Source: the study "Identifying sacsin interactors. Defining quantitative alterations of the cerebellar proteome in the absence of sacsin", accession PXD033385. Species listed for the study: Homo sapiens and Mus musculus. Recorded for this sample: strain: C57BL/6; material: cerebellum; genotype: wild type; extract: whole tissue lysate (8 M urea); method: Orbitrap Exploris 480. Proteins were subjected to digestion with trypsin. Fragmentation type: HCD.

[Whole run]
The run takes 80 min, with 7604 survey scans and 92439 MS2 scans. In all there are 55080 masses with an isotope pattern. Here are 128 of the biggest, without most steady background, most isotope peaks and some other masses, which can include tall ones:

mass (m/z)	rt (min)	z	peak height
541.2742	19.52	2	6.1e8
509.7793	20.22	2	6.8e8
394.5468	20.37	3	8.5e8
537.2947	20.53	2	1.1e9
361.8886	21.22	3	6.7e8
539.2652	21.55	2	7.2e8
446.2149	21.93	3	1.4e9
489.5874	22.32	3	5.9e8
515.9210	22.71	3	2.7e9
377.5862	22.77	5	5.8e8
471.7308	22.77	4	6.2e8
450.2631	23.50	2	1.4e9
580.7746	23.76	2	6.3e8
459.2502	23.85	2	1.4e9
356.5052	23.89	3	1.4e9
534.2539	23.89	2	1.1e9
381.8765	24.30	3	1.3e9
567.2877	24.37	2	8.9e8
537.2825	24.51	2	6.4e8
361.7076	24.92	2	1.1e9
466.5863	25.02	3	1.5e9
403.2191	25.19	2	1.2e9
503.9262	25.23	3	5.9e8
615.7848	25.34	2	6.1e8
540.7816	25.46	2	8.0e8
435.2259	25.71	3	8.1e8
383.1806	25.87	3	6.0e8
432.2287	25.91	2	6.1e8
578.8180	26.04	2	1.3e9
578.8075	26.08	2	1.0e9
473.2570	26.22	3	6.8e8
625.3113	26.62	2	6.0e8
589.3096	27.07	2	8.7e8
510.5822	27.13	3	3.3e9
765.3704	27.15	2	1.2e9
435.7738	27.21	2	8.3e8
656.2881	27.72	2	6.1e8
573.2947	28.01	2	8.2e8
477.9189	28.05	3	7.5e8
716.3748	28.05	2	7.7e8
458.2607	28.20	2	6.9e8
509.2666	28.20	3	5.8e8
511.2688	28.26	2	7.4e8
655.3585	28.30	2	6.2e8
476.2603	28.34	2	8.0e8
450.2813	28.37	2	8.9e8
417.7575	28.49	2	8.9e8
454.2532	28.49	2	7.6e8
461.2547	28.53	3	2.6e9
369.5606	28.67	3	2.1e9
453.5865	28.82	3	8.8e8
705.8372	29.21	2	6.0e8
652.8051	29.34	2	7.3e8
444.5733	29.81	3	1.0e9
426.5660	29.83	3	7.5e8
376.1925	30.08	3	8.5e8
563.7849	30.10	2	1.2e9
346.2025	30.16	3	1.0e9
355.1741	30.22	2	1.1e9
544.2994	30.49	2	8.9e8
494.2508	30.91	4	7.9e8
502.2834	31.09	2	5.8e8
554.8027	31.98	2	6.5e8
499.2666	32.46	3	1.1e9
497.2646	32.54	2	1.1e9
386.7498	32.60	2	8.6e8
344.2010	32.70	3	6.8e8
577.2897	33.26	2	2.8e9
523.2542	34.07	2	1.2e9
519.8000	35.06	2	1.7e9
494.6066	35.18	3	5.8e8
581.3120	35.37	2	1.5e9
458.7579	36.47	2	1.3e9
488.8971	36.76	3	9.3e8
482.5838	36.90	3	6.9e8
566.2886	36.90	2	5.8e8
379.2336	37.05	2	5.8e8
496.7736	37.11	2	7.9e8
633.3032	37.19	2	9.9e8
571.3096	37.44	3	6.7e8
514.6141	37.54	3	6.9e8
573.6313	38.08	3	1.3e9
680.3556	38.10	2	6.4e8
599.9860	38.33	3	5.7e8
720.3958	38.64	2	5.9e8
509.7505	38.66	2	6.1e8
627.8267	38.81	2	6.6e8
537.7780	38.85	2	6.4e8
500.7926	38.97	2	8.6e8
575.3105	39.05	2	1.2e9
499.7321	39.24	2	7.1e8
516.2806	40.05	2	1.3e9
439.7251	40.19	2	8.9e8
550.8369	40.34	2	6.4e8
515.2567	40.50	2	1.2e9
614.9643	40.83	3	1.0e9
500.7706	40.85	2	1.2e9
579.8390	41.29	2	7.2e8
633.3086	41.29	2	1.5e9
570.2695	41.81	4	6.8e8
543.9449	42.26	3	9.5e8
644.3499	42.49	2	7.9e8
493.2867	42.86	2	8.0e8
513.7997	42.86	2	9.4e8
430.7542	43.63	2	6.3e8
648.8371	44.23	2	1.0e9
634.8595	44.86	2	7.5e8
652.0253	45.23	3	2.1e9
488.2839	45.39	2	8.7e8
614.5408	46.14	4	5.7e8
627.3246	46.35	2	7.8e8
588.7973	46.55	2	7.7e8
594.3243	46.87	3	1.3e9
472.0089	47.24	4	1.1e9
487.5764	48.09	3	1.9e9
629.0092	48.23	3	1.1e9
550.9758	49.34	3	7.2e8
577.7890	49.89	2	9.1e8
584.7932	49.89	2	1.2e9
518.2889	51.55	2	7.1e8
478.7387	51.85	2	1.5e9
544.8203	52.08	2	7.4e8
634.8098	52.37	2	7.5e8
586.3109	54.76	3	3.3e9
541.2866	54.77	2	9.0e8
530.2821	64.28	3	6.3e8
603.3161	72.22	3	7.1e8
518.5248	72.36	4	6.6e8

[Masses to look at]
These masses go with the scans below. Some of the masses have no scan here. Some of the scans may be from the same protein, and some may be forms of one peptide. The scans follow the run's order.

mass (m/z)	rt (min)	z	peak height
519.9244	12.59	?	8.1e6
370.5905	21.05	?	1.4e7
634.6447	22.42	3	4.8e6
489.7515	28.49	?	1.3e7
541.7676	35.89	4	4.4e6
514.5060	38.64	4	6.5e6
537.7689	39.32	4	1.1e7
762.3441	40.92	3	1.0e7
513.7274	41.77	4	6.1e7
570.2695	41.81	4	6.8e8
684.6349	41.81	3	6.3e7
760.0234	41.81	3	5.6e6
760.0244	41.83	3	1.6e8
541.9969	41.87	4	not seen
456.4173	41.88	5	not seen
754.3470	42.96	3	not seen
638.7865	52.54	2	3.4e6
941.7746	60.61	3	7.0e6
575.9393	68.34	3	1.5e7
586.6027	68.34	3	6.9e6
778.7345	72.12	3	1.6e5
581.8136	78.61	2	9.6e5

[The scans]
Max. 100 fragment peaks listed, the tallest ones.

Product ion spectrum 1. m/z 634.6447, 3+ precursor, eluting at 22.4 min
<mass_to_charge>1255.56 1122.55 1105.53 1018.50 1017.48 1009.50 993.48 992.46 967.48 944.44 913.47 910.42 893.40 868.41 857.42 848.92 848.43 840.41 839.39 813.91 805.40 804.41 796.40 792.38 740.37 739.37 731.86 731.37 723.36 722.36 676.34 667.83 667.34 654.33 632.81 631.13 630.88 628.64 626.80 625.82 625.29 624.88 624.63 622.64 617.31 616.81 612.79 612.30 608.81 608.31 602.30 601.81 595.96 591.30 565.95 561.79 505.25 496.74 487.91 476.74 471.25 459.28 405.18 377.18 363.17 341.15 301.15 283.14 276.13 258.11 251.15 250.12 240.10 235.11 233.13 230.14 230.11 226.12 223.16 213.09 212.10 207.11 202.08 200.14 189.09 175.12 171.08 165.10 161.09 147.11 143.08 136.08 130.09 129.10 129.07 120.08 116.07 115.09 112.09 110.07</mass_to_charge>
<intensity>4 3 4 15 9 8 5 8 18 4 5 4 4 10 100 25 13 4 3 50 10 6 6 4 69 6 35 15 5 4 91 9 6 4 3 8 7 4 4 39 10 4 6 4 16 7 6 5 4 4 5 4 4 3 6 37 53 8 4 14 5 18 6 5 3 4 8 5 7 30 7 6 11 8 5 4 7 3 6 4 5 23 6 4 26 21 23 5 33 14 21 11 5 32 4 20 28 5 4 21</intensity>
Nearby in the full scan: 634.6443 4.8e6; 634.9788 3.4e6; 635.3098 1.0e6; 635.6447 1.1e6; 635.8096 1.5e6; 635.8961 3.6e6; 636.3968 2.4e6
Identified fragments: y1 +R = 175.12 | y4 +AGR = 459.28 | y4^2+ = 230.14 | y9^2+ = 476.74 | y10 +G = 1009.50 | y10^2+ = 505.25 | y11^2+ +L = 561.79 | y12^2+ +Q = 625.82 | y13^2+ +T = 676.34 | y14^2+ +Q = 740.37 | y15^2+ +F = 813.91 | y16^2+ +S = 857.42 | b2 +ST = 189.09 | y10-17 = 992.46 | y10-17^2+ = 496.74 | y12-18^2+ = 616.81 | y12-17^2+ = 617.31 | y13-18^2+ = 667.34 | y13-17^2+ = 667.83 | y14-18^2+ = 731.37 | y14-17^2+ = 731.86 | y15-17^2+ = 805.40 | y16-17^2+ = 848.92 | b2-18 = 171.08 | b3-18 = 258.11 | b4-18 = 405.18 | a2 = 161.09 | p-18^3+ = 628.64 | int. AG = 129.07 | int. SF-28 = 207.11 | int. QT-18 = 212.10 | int. QT = 230.11 | int. SF = 235.11 | int. FQT = 377.18 | imm. H = 110.07 | imm. R-17 = 112.09 | imm. F = 120.08
Rank 1: STSFQTQLGPSGHDAGRR
Confidence: near certain
Could also be: nothing close
From: BTB/POZ domain-containing protein 17 (Btbd17, Q9DB72)

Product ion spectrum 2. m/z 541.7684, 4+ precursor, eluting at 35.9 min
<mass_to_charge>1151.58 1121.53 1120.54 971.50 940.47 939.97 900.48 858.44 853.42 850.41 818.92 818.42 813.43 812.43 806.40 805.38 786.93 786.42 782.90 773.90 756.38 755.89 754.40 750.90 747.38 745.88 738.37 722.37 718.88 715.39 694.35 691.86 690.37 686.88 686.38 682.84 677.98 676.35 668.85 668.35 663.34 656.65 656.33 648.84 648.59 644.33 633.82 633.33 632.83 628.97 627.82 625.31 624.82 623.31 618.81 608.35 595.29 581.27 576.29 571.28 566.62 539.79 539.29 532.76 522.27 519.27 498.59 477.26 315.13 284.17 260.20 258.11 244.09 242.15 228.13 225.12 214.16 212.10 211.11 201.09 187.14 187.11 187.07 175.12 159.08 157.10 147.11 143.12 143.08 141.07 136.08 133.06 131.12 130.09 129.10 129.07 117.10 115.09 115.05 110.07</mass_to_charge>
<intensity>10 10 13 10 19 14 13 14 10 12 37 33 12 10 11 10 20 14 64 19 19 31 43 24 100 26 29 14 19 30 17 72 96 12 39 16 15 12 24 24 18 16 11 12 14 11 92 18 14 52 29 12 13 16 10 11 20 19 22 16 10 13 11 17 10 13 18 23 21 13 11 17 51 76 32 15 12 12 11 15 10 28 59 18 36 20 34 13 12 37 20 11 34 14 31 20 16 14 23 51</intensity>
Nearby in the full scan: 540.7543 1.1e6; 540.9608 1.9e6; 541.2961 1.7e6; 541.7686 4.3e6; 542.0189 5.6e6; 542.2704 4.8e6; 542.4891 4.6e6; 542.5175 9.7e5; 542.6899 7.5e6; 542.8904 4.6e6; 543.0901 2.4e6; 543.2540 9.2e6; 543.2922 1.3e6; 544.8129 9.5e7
Identified fragments: y1 +R = 175.12 | y6 = 813.43 | y7 +S = 900.48 | y8^2+ +H = 519.27 | y9 +N = 1151.58 | y9^2+ = 576.29 | y10^2+ +I = 632.83 | y11^2+ +A = 668.35 | y12^2+ +T = 718.88 | y13^2+ +G = 747.38 | y13^3+ = 498.59 | y14^2+ +A = 782.90 | y14^3+ = 522.27 | y15^2+ +A = 818.42 | y18^2+ +GGE = 939.97 | b2 +AD = 187.07 | y12-64^2+ = 686.88 | y13-64^2+ = 715.39 | y13-18^2+ = 738.37 | y14-18^2+ = 773.90 | y15-64^2+ = 786.42 | a2 = 159.08 | int. GGE = 244.09 | int. GEA = 258.11 | int. GGEA = 315.13 | imm. H = 110.07 | y10^2+ 13C = 633.33 | y11^2+ 13C = 668.85 | y15-64^2+ 13C = 786.93 | y15^2+ 13C = 818.92 | y18^2+ 13C = 940.47
Rank 1: ADVGGEAAGTAINHSHM(+15.99)LLQR
Confidence: near certain
Could also be: nothing close
From: BTB/POZ domain-containing protein 17 (Btbd17, Q9DB72)

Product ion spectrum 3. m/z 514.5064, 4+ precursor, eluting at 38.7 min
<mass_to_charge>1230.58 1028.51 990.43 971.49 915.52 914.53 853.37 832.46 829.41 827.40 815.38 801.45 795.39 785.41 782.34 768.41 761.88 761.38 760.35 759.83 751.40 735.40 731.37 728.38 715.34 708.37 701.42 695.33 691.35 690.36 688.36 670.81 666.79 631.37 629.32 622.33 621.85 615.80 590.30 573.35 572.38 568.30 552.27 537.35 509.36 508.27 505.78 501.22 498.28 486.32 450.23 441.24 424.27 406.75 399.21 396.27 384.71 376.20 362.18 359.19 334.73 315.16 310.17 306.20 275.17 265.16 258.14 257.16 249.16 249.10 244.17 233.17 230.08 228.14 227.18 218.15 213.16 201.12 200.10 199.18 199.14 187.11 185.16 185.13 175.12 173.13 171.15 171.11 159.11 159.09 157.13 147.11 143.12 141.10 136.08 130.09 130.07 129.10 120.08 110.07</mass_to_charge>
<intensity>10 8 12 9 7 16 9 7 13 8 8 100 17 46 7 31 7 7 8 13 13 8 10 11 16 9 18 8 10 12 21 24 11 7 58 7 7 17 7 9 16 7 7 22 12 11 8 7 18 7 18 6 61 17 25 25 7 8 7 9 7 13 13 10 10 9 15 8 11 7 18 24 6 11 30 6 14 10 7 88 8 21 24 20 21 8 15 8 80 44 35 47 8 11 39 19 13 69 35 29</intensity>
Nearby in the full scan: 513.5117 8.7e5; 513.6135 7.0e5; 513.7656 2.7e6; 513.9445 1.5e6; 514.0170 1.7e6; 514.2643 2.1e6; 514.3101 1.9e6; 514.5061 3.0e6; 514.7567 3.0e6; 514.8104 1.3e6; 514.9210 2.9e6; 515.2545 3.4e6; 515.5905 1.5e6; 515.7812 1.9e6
Identified fragments: y1 +K = 147.11 | y2 +Q = 275.17 | y6 = 782.34 | y7 +A = 853.37 | y8 +H = 990.43 | y11^2+ +DNI = 666.79 | y12^2+ +W = 759.83 | b2 +RA = 228.14 | b4 +PV = 424.27 | b5 +I = 537.35 | y1-18 = 129.10 | y1-17 = 130.09 | y2-18 = 257.16 | y2-17 = 258.14 | a4 = 396.27 | a5 = 509.36 | imm. H = 110.07 | imm. Y = 136.08 | imm. W = 159.09
Rank 1: RAPVIWDNIHANDYDQK
Confidence: near certain
Could also be: nothing close
From: Protein O-GlcNAcase (Oga, Q9EQQ9)

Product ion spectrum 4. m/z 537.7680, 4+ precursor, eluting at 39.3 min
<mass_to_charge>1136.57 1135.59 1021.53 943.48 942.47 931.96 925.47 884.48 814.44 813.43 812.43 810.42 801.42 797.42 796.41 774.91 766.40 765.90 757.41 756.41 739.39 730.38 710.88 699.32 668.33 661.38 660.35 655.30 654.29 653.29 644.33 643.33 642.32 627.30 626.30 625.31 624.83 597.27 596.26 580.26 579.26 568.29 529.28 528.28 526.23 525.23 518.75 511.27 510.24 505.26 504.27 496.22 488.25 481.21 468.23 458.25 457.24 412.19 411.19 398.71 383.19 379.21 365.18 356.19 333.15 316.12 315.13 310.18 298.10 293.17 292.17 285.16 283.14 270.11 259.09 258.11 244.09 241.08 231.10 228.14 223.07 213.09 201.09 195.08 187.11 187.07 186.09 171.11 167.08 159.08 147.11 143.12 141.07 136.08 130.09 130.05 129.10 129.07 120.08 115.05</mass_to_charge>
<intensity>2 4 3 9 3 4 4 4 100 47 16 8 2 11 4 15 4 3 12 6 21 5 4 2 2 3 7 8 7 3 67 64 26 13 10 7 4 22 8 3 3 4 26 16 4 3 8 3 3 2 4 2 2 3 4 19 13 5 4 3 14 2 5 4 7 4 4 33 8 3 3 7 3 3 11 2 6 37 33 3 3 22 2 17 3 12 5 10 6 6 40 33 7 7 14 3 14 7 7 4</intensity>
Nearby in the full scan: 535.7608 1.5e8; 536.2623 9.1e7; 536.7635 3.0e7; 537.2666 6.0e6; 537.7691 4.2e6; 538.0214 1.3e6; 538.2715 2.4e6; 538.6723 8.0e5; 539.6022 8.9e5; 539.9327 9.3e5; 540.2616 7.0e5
Compared with scan 2, the neutral mass is about 16.00 Da lighter. Shared peaks include that scan's b2. Moved by the same mass, divided by the ion's charge: scan 2's y7 to 884.48, y8^2+ to 511.27, y9^2+ to 568.29, y10^2+ to 624.83, y11^2+ to 660.35.
Identified fragments: y7 = 884.48 | y8 +H = 1021.53 | y8^2+ = 511.27 | y9^2+ +N = 568.29 | y10^2+ +I = 624.83 | y11^2+ +A = 660.35 | y12^2+ +T = 710.88 | y13^2+ +G = 739.39 | y14^2+ +A = 774.91 | y15^2+ +A = 810.42 | y18^2+ +GGE = 931.96 | b2 +AD = 187.07 | y13-18^2+ = 730.38 | y14-18^2+ = 765.90 | y14-17^2+ = 766.40 | y15-18^2+ = 801.42 | b8-18 = 653.29 | a2 = 159.08
Rank 1: ADVGGEAAGTAINHSHMLLQR
Confidence: very likely
Could also be: nothing close
From: BTB/POZ domain-containing protein 17 (Btbd17, Q9DB72)

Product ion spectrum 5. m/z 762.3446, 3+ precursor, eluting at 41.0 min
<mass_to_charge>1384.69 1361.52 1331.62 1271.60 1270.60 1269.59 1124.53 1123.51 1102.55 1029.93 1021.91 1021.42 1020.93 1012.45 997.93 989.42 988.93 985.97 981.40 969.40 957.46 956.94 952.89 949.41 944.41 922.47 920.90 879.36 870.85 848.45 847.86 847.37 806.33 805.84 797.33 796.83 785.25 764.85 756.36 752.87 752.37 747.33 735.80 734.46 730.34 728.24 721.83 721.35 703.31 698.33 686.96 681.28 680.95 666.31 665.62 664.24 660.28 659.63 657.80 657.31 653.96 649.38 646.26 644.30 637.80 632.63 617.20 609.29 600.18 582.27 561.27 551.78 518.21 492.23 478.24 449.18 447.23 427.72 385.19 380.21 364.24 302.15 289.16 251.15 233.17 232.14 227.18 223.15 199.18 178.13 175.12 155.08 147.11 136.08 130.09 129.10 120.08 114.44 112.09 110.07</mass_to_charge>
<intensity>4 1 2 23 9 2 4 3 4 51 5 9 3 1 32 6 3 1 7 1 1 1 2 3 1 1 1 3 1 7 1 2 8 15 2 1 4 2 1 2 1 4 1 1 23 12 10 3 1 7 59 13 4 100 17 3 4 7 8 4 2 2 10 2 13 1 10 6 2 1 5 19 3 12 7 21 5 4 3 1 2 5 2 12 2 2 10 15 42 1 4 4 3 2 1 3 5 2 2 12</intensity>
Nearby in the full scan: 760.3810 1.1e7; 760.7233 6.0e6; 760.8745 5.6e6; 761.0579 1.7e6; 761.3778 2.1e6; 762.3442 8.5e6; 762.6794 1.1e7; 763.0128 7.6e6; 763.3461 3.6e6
Identified fragments: y1 +R = 175.12 | y2 +G = 232.14 | y3 +G = 289.16 | y5 +GT = 447.23 | y6 +N = 561.27 | y7 +H = 698.33 | y8^2+ +R = 427.72 | y9^2+ +T = 478.24 | y10 +F = 1102.55 | y10^2+ = 551.78 | y11^2+ +D = 609.29 | y12^2+ +G = 637.80 | y13 +G = 1331.62 | y13^2+ = 666.31 | y14^2+ +Q = 730.34 | y15^2+ +C(+47.98) = 805.84 | y16^2+ +M(+15.99) = 879.36 | y17^2+ +F = 952.89 | y18^2+ +G = 981.40 | y19^2+ +P = 1029.93 | y19^3+ = 686.96 | b2 +II = 227.18 | y13-18^2+ = 657.31 | y13-17^2+ = 657.80 | y14-18^2+ = 721.35 | y14-17^2+ = 721.83 | y15-18^2+ = 796.83 | y15-17^2+ = 797.33 | y16-17^2+ = 870.85 | y18-64^2+ = 949.41 | y19-64^2+ = 997.93 | y19-18^2+ = 1020.93 | y19-17^2+ = 1021.42 | a2 = 199.18 | int. PG = 155.08 | int. PGF = 302.15 | int. PGFM(+15.99) = 449.18 | int. PGFM(+15.99)C(+47.98) = 600.18 | int. PGFM(+15.99)C(+47.98)Q = 728.24 | imm. H = 110.07 | imm. R-17 = 112.09 | imm. F = 120.08
Rank 1: IIPGFM(+15.99)C(+47.98)QGGDFTRHNGTGGR
Confidence: very likely
Could also be: nothing close
From: Peptidyl-prolyl cis-trans isomerase A (Ppia, P17742)

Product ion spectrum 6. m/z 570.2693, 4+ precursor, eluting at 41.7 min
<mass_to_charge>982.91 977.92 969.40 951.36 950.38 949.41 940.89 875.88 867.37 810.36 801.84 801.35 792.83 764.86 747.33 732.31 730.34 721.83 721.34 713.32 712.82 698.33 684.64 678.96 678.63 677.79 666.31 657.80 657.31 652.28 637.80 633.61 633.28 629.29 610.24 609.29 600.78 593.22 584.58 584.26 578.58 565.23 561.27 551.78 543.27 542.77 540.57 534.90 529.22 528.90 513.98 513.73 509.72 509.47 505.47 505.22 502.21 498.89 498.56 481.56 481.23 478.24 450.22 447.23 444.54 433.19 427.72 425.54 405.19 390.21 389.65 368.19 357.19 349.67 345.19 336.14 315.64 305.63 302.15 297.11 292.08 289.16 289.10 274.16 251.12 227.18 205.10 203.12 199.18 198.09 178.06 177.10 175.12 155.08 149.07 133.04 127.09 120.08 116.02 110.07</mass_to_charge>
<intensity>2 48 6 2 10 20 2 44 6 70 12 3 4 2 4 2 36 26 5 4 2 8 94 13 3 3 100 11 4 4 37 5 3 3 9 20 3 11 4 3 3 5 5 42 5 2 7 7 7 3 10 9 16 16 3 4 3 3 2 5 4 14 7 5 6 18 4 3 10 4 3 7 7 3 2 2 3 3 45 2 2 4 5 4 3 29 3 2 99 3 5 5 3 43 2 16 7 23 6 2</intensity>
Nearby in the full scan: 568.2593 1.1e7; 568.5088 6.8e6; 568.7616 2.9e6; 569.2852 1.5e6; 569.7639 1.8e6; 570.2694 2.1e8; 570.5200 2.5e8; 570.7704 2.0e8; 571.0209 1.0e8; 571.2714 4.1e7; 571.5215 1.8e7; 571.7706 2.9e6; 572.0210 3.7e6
Compared with scan 5, this peptide measures about 6.96 Da lighter. Recurring here: that scan's y7, y8^2+, y9^2+, y10^2+, y11^2+, y12^2+, y13^2+ and y14^2+. Shifted by that mass, divided by the ion's charge: scan 5's y16^2+ to 875.88, y17^2+ to 949.41, y18^2+ to 977.92, y19^3+ to 684.64.
Identified fragments: y1 +R = 175.12 | y3 +GG = 289.16 | y4 +T = 390.21 | y5 +G = 447.23 | y6 +N = 561.27 | y7 +H = 698.33 | y7^2+ = 349.67 | y8^2+ +R = 427.72 | y9^2+ +T = 478.24 | y10^2+ +F = 551.78 | y10^3+ = 368.19 | y11^2+ +D = 609.29 | y12^2+ +G = 637.80 | y12^3+ = 425.54 | y13^2+ +G = 666.31 | y13^3+ = 444.54 | y14^2+ +Q = 730.34 | y15^2+ +C(+57.02) = 810.36 | y15^3+ = 540.57 | y16^2+ +M = 875.88 | y16^3+ = 584.26 | y17^2+ +F = 949.41 | y17^3+ = 633.28 | y18^2+ +G = 977.92 | y18^3+ = 652.28 | y19^3+ +P = 684.64 | y19^4+ = 513.73 | b2 +II = 227.18 | y6-18 = 543.27 | y10-18^2+ = 542.77 | y11-17^2+ = 600.78 | y12-17^2+ = 629.29 | y13-18^2+ = 657.31 | y13-17^2+ = 657.80 | y14-18^2+ = 721.34 | y14-17^2+ = 721.83 | y15-18^2+ = 801.35 | y15-17^2+ = 801.84 | y16-17^2+ = 867.37 | y17-17^2+ = 940.89 | y18-17^2+ = 969.40 | a2 = 199.18 | int. PG-28 = 127.09 | int. PG = 155.08 | int. GF-28 = 177.10 | int. GF = 205.10 | int. C(+57.02)Q = 289.10 | int. MC(+57.02) = 292.08 | int. PGF = 302.15 | int. GFM = 336.14 | int. PGFM = 433.19 | int. PGFMC(+57.02) = 593.22 | imm. H = 110.07 | imm. F = 120.08 | imm. C(cam) = 133.04 | y19^4+ 13C = 513.98 | y17^3+ 13C = 633.61
Rank 1: IIPGFMC(+57.02)QGGDFTRHNGTGGR
Confidence: near certain
Could also be: nothing close
From: Peptidyl-prolyl cis-trans isomerase A (Ppia, P17742)

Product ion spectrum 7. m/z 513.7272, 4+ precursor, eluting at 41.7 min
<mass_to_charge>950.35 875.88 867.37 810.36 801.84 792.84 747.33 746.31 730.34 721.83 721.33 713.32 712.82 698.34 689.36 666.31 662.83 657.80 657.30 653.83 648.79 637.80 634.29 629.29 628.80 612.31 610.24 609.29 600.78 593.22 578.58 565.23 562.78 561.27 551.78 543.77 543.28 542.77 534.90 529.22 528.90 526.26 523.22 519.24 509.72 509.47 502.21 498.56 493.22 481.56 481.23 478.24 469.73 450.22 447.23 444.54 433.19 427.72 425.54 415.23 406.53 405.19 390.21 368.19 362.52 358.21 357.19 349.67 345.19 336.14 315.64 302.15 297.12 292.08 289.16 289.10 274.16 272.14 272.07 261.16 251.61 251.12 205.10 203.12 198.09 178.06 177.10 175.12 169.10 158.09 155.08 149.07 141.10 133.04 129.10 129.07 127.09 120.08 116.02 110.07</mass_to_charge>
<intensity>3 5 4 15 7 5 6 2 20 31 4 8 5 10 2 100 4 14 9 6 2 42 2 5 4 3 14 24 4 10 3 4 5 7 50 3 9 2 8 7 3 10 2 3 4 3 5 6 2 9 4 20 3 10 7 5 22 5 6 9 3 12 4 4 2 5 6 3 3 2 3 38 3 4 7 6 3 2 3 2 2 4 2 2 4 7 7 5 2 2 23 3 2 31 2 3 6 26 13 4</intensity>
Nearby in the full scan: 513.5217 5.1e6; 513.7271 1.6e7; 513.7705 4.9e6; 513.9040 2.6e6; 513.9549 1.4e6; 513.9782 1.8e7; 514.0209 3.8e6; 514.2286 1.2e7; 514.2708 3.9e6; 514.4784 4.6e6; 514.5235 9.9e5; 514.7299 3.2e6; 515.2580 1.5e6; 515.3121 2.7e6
Relative to scan 6, the neutral mass is about 226.17 Da lighter. The peaks in common include that scan's y11^2+, y12^2+, y12^3+, y13^2+, y13^3+, y14^2+, y15^2+ and y16^2+.
Identified fragments: y1 +R = 175.12 | y3 +GG = 289.16 | y4 +T = 390.21 | y5 +G = 447.23 | y6 +N = 561.27 | y7 +H = 698.34 | y7^2+ = 349.67 | y8^2+ +R = 427.72 | y9^2+ +T = 478.24 | y10^2+ +F = 551.78 | y10^3+ = 368.19 | y11^2+ +D = 609.29 | y11^3+ = 406.53 | y12^2+ +G = 637.80 | y12^3+ = 425.54 | y13^2+ +G = 666.31 | y13^3+ = 444.54 | y14^2+ +Q = 730.34 | y15^2+ +C(+57.02) = 810.36 | y16^2+ +M = 875.88 | b2 +PG = 155.08 | b3 +F = 302.15 | b4 +M = 433.19 | b5 +C(+57.02) = 593.22 | b9 = 950.35 | b13^2+ = 746.31 | y1-17 = 158.09 | y3-17 = 272.14 | y9-17^2+ = 469.73 | y10-18^2+ = 542.77 | y11-17^2+ = 600.78 | y12-18^2+ = 628.80 | y12-17^2+ = 629.29 | y13-18^2+ = 657.30 | y13-17^2+ = 657.80 | y14-18^2+ = 721.33 | y14-17^2+ = 721.83 | y15-17^2+ = 801.84 | a2 = 127.09 | a3 = 274.16 | a4 = 405.19 | a5 = 565.23 | p-17^4+ = 509.47 | int. GF-28 = 177.10 | int. GF = 205.10 | int. C(+57.02)Q = 289.10 | int. MC(+57.02) = 292.08 | int. GFM = 336.14 | imm. H = 110.07 | imm. F = 120.08 | imm. C(cam) = 133.04 | p-17^4+ 13C = 509.72
Rank 1: PGFMC(+57.02)QGGDFTRHNGTGGR
Confidence: near certain
Could also be: nothing close
From: Peptidyl-prolyl cis-trans isomerase A (Ppia, P17742)

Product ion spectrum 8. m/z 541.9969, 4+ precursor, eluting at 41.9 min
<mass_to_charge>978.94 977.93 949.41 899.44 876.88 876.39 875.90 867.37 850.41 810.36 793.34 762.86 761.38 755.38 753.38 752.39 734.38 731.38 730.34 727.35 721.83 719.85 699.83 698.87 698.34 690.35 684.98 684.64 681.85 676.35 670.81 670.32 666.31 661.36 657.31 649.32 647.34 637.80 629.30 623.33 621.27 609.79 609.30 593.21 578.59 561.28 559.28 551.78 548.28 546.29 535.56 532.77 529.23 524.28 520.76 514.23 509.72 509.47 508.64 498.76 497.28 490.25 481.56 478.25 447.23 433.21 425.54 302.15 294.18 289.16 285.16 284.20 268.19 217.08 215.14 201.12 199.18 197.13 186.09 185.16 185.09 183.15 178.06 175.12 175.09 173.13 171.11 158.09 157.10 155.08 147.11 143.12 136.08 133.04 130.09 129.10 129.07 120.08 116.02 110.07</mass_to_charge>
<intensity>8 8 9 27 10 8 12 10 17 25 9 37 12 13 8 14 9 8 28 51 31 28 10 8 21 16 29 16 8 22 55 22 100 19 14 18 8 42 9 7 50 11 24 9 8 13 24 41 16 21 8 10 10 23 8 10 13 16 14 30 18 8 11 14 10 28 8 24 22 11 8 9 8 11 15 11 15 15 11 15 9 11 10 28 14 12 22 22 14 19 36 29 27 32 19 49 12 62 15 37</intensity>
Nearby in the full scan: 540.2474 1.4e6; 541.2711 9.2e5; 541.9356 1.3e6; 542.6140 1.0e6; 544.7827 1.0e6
Against scan 7, this peptide measures about 113.08 Da heavier. Shared peaks include that scan's y9^2+, y10^2+, y11^2+, y12^2+, y12^3+, y13^2+, y14^2+ and y15^2+.
Identified fragments: y1 +R = 175.12 | y3 +GG = 289.16 | y5 +GT = 447.23 | y6 +N = 561.28 | y7 +H = 698.34 | y9^2+ +TR = 478.25 | y10^2+ +F = 551.78 | y11^2+ +D = 609.30 | y12^2+ +G = 637.80 | y12^3+ = 425.54 | y13^2+ +G = 666.31 | y14^2+ +Q = 730.34 | y15^2+ +C(+57.02) = 810.36 | y17^2+ +FM = 949.41 | y18^2+ +G = 977.93 | y19^3+ +P = 684.64 | y1-17 = 158.09 | y12-17^2+ = 629.30 | y13-18^2+ = 657.31 | y14-17^2+ = 721.83 | y16-17^2+ = 867.37 | a2 = 183.15 | int. PGF = 302.15 | imm. H = 110.07 | imm. F = 120.08 | imm. C(cam) = 133.04 | y19^3+ 13C = 684.98
Rank 1: IPGFMC(+57.02)QGGDFTRHNGTGGR
Confidence: near certain
Could also be: nothing close
From: Peptidyl-prolyl cis-trans isomerase A (Ppia, P17742)

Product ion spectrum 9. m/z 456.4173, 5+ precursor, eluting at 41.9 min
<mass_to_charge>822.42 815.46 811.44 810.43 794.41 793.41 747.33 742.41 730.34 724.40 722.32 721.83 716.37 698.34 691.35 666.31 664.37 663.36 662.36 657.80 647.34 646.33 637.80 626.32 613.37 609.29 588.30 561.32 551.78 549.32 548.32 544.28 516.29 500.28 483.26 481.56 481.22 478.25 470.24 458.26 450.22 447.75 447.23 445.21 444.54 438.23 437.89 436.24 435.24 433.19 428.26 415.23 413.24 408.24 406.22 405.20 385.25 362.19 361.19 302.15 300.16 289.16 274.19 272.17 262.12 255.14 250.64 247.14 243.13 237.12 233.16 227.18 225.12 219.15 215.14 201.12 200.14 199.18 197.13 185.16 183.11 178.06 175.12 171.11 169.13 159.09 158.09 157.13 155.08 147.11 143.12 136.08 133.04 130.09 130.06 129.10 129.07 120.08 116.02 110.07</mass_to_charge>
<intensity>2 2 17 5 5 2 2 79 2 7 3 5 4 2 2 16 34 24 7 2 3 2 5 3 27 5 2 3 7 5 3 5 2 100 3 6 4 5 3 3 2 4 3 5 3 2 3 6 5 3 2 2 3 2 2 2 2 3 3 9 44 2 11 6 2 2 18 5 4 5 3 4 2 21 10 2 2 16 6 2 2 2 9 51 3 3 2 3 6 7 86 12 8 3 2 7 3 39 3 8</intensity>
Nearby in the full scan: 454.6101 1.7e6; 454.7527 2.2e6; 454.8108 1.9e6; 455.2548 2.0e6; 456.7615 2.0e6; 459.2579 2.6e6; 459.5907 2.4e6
Same neutral mass as scan 6, at another charge and at about the same time. The peaks in common include that scan's y7, y9^2+, y10^2+, y11^2+, y12^2+, y13^2+, y13^3+ and y14^2+.
Identified fragments: y1 +R = 175.12 | y3 +GG = 289.16 | y5 +GT = 447.23 | y7 +HN = 698.34 | y9^2+ +TR = 478.25 | y10^2+ +F = 551.78 | y11^2+ +D = 609.29 | y12^2+ +G = 637.80 | y13^2+ +G = 666.31 | y13^3+ = 444.54 | y14^2+ +Q = 730.34 | y20^3+ = 722.32 | b2 +II = 227.18 | y1-17 = 158.09 | y13-17^2+ = 657.80 | y14-17^2+ = 721.83 | a2 = 199.18 | imm. H = 110.07 | imm. F = 120.08 | imm. C(cam) = 133.04
Rank 1: IIPGFMC(+57.02)QGGDFTRHNGTGGR
Confidence: near certain
Could also be: nothing close
From: Peptidyl-prolyl cis-trans isomerase A (Ppia, P17742)

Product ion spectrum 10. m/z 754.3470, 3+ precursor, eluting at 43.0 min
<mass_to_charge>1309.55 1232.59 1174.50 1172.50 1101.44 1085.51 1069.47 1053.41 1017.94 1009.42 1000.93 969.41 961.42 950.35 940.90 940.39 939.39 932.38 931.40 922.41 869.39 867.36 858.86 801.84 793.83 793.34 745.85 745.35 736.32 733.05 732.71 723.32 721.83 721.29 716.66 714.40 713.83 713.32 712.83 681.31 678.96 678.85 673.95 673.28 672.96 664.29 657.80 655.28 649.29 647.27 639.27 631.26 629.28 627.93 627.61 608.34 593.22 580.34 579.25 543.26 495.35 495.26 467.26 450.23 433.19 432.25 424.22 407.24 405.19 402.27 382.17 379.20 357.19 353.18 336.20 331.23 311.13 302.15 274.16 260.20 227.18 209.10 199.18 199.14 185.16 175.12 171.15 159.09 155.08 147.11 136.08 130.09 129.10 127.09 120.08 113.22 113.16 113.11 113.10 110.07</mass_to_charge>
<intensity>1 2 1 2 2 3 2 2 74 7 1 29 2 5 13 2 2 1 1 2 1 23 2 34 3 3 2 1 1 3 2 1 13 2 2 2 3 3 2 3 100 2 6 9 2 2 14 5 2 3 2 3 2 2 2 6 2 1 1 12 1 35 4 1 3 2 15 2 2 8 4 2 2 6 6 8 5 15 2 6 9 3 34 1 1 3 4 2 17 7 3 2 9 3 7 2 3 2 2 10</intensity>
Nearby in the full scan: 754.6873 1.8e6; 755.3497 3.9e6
Compared with scan 6, the neutral mass is about 17.03 Da lighter. The peaks in common include scan 6's b2 and y1. Shifted by that mass, divided by the ion's charge: scan 6's y7 to 681.31, y10^2+ to 543.26, y12^2+ to 629.28, y13^2+ to 657.80, y14^2+ to 721.83.
Identified fragments: y1 +R = 175.12 | y7 = 681.31 | y10 +FTR = 1085.51 | y10^2+ = 543.26 | y12^2+ +GD = 629.28 | y13^2+ +G = 657.80 | y14^2+ +Q = 721.83 | y15^2+ +C(+57.02) = 801.84 | y16^2+ +M = 867.36 | y17^2+ +F = 940.90 | y18^2+ +G = 969.41 | y19^2+ +P = 1017.94 | y19^3+ = 678.96 | b2 +II = 227.18 | y7-17 = 664.29 | y13-17^2+ = 649.29 | y14-18^2+ = 712.83 | y14-17^2+ = 713.32 | y15-17^2+ = 793.34 | y16-17^2+ = 858.86 | y17-17^2+ = 932.38 | y19-17^2+ = 1009.42 | a2 = 199.18 | int. PG-28 = 127.09 | int. PG = 155.08 | int. PGF = 302.15 | int. PGFM = 433.19 | int. PGFMC(+57.02) = 593.22 | imm. H = 110.07 | imm. F = 120.08
Rank 1: IIPGFMC(+57.02)QGGDFTRHN(-17.03)GTGGR
Confidence: likely
Could also be: nothing close
From: Peptidyl-prolyl cis-trans isomerase A (Ppia, P17742), if the peptide is right

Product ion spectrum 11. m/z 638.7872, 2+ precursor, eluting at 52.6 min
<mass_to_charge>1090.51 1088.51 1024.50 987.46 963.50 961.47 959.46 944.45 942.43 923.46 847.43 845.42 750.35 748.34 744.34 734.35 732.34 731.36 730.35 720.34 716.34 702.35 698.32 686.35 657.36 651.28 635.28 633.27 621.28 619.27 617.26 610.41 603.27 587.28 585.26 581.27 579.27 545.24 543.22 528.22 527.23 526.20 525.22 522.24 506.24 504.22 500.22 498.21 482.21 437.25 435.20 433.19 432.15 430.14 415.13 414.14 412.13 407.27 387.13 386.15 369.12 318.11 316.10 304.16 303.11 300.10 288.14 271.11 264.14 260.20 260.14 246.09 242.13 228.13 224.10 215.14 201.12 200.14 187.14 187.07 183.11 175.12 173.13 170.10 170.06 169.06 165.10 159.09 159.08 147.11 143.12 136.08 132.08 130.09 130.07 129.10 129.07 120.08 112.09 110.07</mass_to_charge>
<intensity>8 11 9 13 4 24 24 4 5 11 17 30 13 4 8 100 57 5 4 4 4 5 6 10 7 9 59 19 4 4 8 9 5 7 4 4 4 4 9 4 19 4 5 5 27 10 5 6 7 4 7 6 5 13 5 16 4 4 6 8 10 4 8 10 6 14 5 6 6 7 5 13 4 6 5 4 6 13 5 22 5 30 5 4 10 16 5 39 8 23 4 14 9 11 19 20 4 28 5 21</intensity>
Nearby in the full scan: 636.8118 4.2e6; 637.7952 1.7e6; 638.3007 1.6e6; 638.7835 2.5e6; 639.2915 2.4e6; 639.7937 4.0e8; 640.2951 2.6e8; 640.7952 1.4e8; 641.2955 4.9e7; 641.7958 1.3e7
Identified fragments: y1 +R = 175.12 | y2 +E = 304.16 | y3 +M = 435.20 | y4 +A = 506.24 | y5 +E = 635.28 | y6 +V = 734.35 | y7 +I = 847.43 | y8 +N = 961.47 | b2 +(-18.01)-EG = 169.06 | b3 +M(+15.99) = 316.10 | b4 +N = 430.14 | b5 +I = 543.22 | y5-18 = 617.26 | y6-18 = 716.34 | y8-17 = 944.45 | y9-18 = 1090.51 | b5-17 = 526.20 | imm. R-17 = 112.09
Rank 1: (-18.01)-EGM(+15.99)NIVEAMER
Confidence: likely
Could also be: nothing close
From: Peptidyl-prolyl cis-trans isomerase A (Ppia, P17742), if the peptide is right

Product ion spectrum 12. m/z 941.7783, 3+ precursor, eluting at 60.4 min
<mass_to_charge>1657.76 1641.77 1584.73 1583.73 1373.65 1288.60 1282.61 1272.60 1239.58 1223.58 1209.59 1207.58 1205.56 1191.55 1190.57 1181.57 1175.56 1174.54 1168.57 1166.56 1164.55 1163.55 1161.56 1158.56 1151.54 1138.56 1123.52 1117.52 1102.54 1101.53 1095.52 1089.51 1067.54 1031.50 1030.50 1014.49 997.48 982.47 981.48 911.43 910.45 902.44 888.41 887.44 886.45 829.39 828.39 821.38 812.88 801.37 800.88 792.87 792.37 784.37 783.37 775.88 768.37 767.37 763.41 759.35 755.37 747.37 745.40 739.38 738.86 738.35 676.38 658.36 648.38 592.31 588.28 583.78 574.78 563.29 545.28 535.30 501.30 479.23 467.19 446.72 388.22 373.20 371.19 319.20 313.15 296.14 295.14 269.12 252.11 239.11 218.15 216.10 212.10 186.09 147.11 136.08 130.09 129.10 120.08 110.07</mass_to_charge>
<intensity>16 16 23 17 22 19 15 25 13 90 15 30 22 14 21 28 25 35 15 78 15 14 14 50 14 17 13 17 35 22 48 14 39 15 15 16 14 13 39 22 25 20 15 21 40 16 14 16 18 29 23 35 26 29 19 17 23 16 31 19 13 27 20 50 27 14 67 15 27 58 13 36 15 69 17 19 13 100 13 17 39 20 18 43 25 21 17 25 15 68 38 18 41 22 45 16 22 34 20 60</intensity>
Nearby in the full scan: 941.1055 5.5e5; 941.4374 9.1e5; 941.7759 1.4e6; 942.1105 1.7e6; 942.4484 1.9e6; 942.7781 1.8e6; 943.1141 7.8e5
Identified fragments: y1 +K = 147.11 | y2 +A = 218.15 | y3 +T = 319.20 | y4 +C(+57.02) = 479.23 | y5 +I = 592.31 | y6 +F = 739.38 | y7 +F = 886.45 | y9 +SQ = 1101.53 | y10 +G = 1158.56 | y11 +N = 1272.60 | y12 +T = 1373.65 | y14^2+ +P(+15.99)N = 800.88 | y15 +G = 1657.76 | y15^2+ = 829.39 | b2 +HT = 239.11 | b3 +G = 296.14 | b6 +PGI = 563.29 | b7 +L = 676.38 | b8 +S = 763.41 | b9 +M(+15.99) = 910.45 | b10 +A = 981.48 | b11 +N = 1095.52 | b12 +A = 1166.56 | b12^2+ = 583.78 | b13 +G = 1223.58 | y1-18 = 129.10 | y1-17 = 130.09 | y8-17 = 997.48 | y14-17 = 1583.73 | y14-17^2+ = 792.37 | y23-17^2+ = 1207.58 | b6-18 = 545.28 | b7-18 = 658.36 | b8-18 = 745.40 | b8-18^2+ = 373.20 | b9-18^2+ = 446.72 | b12-18^2+ = 574.78 | b13-18 = 1205.56 | b23-17^2+ = 1164.55 | a6 = 535.30 | a7 = 648.38 | int. AN = 186.09 | int. GPG = 212.10 | int. NT = 216.10 | int. TGPG = 313.15 | imm. H = 110.07 | imm. F = 120.08 | y14-17^2+ 13C = 792.87 | y14^2+ 13C = 801.37 | y14-17 13C = 1584.73
Rank 1: HTGPGILSM(+15.99)ANAGP(+15.99)NTNGSQFFIC(+57.02)TAK
Confidence: likely
Could also be: nothing close
From: Peptidyl-prolyl cis-trans isomerase A (Ppia, P17742), if the peptide is right

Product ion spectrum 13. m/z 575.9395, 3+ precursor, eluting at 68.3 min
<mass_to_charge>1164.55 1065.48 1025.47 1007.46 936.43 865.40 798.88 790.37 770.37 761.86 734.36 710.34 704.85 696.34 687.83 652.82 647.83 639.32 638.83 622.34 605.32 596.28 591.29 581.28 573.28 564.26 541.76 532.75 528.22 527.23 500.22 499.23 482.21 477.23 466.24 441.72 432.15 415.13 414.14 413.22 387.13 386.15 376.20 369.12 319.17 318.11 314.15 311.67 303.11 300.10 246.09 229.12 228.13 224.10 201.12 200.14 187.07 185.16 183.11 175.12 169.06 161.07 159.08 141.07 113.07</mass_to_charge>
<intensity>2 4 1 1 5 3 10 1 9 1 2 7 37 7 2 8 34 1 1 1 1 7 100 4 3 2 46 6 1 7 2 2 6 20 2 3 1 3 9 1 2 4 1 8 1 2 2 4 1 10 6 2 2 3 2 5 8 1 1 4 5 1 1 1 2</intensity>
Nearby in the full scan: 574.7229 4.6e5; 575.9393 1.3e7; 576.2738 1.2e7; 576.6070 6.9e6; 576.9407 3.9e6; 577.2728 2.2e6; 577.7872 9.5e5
Identified fragments: y1 +R = 175.12 | y3 +GS = 319.17 | y4 +F = 466.24 | y5 +R = 622.34 | y5^2+ = 311.67 | y6^2+ +E = 376.20 | y7^2+ +M = 441.72 | y8^2+ +A = 477.23 | y9^2+ +E = 541.76 | y10^2+ +V = 591.29 | y11^2+ +I = 647.83 | y12^2+ +N = 704.85 | y13^2+ +M = 770.37 | y14^2+ +G = 798.88 | b2 +EG = 187.07 | b3 +M = 318.11 | b4 +N = 432.15 | y5-17 = 605.32 | y6-17 = 734.36 | y7-17 = 865.40 | y8-17 = 936.43 | y9-17 = 1065.48 | y9-18^2+ = 532.75 | y10-17 = 1164.55 | y11-18^2+ = 638.83 | y11-17^2+ = 639.32 | y12-17^2+ = 696.34 | y13-17^2+ = 761.86 | y14-17^2+ = 790.37 | b2-18 = 169.06 | b3-18 = 300.10 | b4-18 = 414.14 | b4-17 = 415.13 | b5-18 = 527.23 | a2 = 159.08 | int. NI-28 = 200.14 | int. VE-28 = 201.12 | int. NI = 228.13 | int. VE = 229.12 | int. MN = 246.09 | int. GMN = 303.11 | int. MERF = 564.26
Rank 1: EGMNIVEAMERFGSR
Confidence: near certain
Could also be: nothing close
From: Peptidyl-prolyl cis-trans isomerase A (Ppia, P17742)

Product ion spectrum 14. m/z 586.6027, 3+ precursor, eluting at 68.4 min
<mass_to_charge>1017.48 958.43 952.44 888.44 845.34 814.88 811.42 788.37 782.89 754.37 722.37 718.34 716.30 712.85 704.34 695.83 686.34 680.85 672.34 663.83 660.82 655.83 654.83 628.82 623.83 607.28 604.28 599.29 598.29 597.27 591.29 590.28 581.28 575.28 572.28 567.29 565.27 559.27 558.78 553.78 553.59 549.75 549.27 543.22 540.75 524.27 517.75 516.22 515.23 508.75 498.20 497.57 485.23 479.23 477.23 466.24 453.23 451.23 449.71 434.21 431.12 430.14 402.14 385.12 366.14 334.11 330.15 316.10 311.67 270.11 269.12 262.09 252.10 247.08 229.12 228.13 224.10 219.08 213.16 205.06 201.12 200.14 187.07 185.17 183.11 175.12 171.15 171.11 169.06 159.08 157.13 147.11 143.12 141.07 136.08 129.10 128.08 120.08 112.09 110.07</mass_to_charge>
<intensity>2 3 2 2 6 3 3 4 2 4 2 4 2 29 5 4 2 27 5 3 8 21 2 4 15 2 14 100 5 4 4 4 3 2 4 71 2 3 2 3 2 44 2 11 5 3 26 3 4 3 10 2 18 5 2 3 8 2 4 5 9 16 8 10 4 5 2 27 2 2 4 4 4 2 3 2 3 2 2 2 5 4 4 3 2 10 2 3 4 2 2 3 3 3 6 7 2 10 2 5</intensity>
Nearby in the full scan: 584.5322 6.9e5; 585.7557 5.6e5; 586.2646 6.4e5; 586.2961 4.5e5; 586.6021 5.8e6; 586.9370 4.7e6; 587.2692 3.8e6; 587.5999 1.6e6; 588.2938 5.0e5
Against scan 13, the neutral mass is about 31.99 Da heavier. Recurring here: scan 13's b2, y1, y4 and y5^2+. Moved by the same mass, divided by the ion's charge: scan 13's y14^2+ to 814.88.
Identified fragments: y1 +R = 175.12 | y4 +FGS = 466.24 | y5^2+ +R = 311.67 | y7^2+ +M(+15.99)E = 449.71 | y8^2+ +A = 485.23 | y9^2+ +E = 549.75 | y10^2+ +V = 599.29 | y11^2+ +I = 655.83 | y12^2+ +N = 712.85 | y14^2+ +GM(+15.99) = 814.88 | b2 +EG = 187.07 | b3 +M(+15.99) = 334.11 | y8-64^2+ = 453.23 | y9-64^2+ = 517.75 | y9-18^2+ = 540.75 | y10-64^2+ = 567.29 | y10-18^2+ = 590.28 | y11-64^2+ = 623.83 | y12-64^2+ = 680.85 | y12-17^2+ = 704.34 | b2-18 = 169.06 | b3-64 = 270.11 | b3-18 = 316.10 | b4-18 = 430.14 | b4-17 = 431.12 | b5-18 = 543.22 | a2 = 159.08 | p-64^3+ = 565.27 | int. IV-28 = 185.17 | int. NI-28 = 200.14 | int. VE-28 = 201.12 | int. GM(+15.99) = 205.06 | int. IV = 213.16 | int. AM(+15.99) = 219.08 | int. NI = 228.13 | int. VE = 229.12 | int. M(+15.99)N = 262.09 | imm. R-17 = 112.09 | imm. F = 120.08
Rank 1: EGM(+15.99)NIVEAM(+15.99)ERFGSR
Confidence: near certain
Could also be: nothing close
From: Peptidyl-prolyl cis-trans isomerase A (Ppia, P17742)

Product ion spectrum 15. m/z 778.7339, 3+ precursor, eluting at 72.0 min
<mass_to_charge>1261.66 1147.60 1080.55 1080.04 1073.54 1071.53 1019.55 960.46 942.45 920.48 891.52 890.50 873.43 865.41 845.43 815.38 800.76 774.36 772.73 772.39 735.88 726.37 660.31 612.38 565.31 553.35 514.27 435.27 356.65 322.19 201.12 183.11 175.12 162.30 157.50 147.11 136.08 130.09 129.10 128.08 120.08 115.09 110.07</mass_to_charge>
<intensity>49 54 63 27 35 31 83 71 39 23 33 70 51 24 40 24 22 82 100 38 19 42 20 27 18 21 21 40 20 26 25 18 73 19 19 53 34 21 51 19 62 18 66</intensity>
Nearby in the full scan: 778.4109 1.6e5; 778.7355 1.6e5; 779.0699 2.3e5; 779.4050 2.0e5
Identified fragments: y1 +R = 175.12 | y2 +F = 322.19 | y3 +L = 435.27 | y7 = 890.50 | y8 +E = 1019.55 | y9 +Q = 1147.60 | y10 +N = 1261.66 | b6 = 660.31 | b7 +N = 774.36 | b8 +V = 873.43 | b9 +S = 960.46 | b10 +L = 1073.54 | b19^2+ = 1080.55 | y9-18^2+ = 565.31 | b9-18 = 942.45 | b19-18^2+ = 1071.53 | a8 = 845.43 | p-18^3+ = 772.73 | int. SL-18 = 183.11 | int. SL = 201.12 | imm. F = 120.08
Rank 1: GRLDSMNVSLNQEDLNLLFR
Confidence: near certain
Could also be: nothing close
From: Intermembrane lipid transfer protein VPS13C (Vps13c, Q8BX70)

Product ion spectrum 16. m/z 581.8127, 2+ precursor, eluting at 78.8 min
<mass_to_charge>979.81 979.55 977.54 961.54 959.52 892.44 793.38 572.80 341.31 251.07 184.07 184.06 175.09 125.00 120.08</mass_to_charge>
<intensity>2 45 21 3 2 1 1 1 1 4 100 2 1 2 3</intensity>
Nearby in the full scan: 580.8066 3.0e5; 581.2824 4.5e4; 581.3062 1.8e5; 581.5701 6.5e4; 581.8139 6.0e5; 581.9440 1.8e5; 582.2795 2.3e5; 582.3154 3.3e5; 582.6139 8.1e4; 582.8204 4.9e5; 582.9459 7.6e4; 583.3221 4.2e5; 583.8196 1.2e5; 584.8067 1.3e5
Identified fragments: none made
Rank 1: none found

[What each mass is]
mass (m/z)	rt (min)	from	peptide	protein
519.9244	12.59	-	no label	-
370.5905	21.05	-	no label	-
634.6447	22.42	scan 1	STSFQTQLGPSGHDAGRR	Btbd17
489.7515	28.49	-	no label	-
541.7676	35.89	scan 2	ADVGGEAAGTAINHSHM(+15.99)LLQR	Btbd17
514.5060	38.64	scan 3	RAPVIWDNIHANDYDQK	Oga
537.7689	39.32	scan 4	ADVGGEAAGTAINHSHMLLQR	Btbd17
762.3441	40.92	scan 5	IIPGFM(+15.99)C(+47.98)QGGDFTRHNGTGGR	Ppia
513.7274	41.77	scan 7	PGFMC(+57.02)QGGDFTRHNGTGGR	Ppia
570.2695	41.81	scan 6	IIPGFMC(+57.02)QGGDFTRHNGTGGR	Ppia
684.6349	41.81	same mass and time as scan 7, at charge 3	PGFMC(+57.02)QGGDFTRHNGTGGR	Ppia
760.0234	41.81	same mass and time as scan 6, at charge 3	IIPGFMC(+57.02)QGGDFTRHNGTGGR	Ppia
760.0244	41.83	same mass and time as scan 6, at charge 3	IIPGFMC(+57.02)QGGDFTRHNGTGGR	Ppia
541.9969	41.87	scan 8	IPGFMC(+57.02)QGGDFTRHNGTGGR	Ppia
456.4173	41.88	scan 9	IIPGFMC(+57.02)QGGDFTRHNGTGGR	Ppia
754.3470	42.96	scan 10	IIPGFMC(+57.02)QGGDFTRHN(-17.03)GTGGR (uncertain)	Ppia, if the peptide is right
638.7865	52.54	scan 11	(-18.01)-EGM(+15.99)NIVEAMER (uncertain)	Ppia, if the peptide is right
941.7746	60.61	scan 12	HTGPGILSM(+15.99)ANAGP(+15.99)NTNGSQFFIC(+57.02)TAK (uncertain)	Ppia, if the peptide is right
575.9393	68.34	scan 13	EGMNIVEAMERFGSR	Ppia
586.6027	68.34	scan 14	EGM(+15.99)NIVEAM(+15.99)ERFGSR	Ppia
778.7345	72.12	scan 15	GRLDSMNVSLNQEDLNLLFR	Vps13c
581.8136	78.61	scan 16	no label	-

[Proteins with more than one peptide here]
- Scans 1, 2 and 4: 2 peptides of BTB/POZ domain-containing protein 17 (Btbd17, Q9DB72). These scans cover residues 32-52 and 336-353 of its 478 residues.
- Scans 5, 6, 7, 8, 9, 13 and 14: 4 peptides of Peptidyl-prolyl cis-trans isomerase A (Ppia, P17742). These scans cover residues 56-76 and 134-148 of its 164 residues. Scans 10, 11 and 12 may belong here too.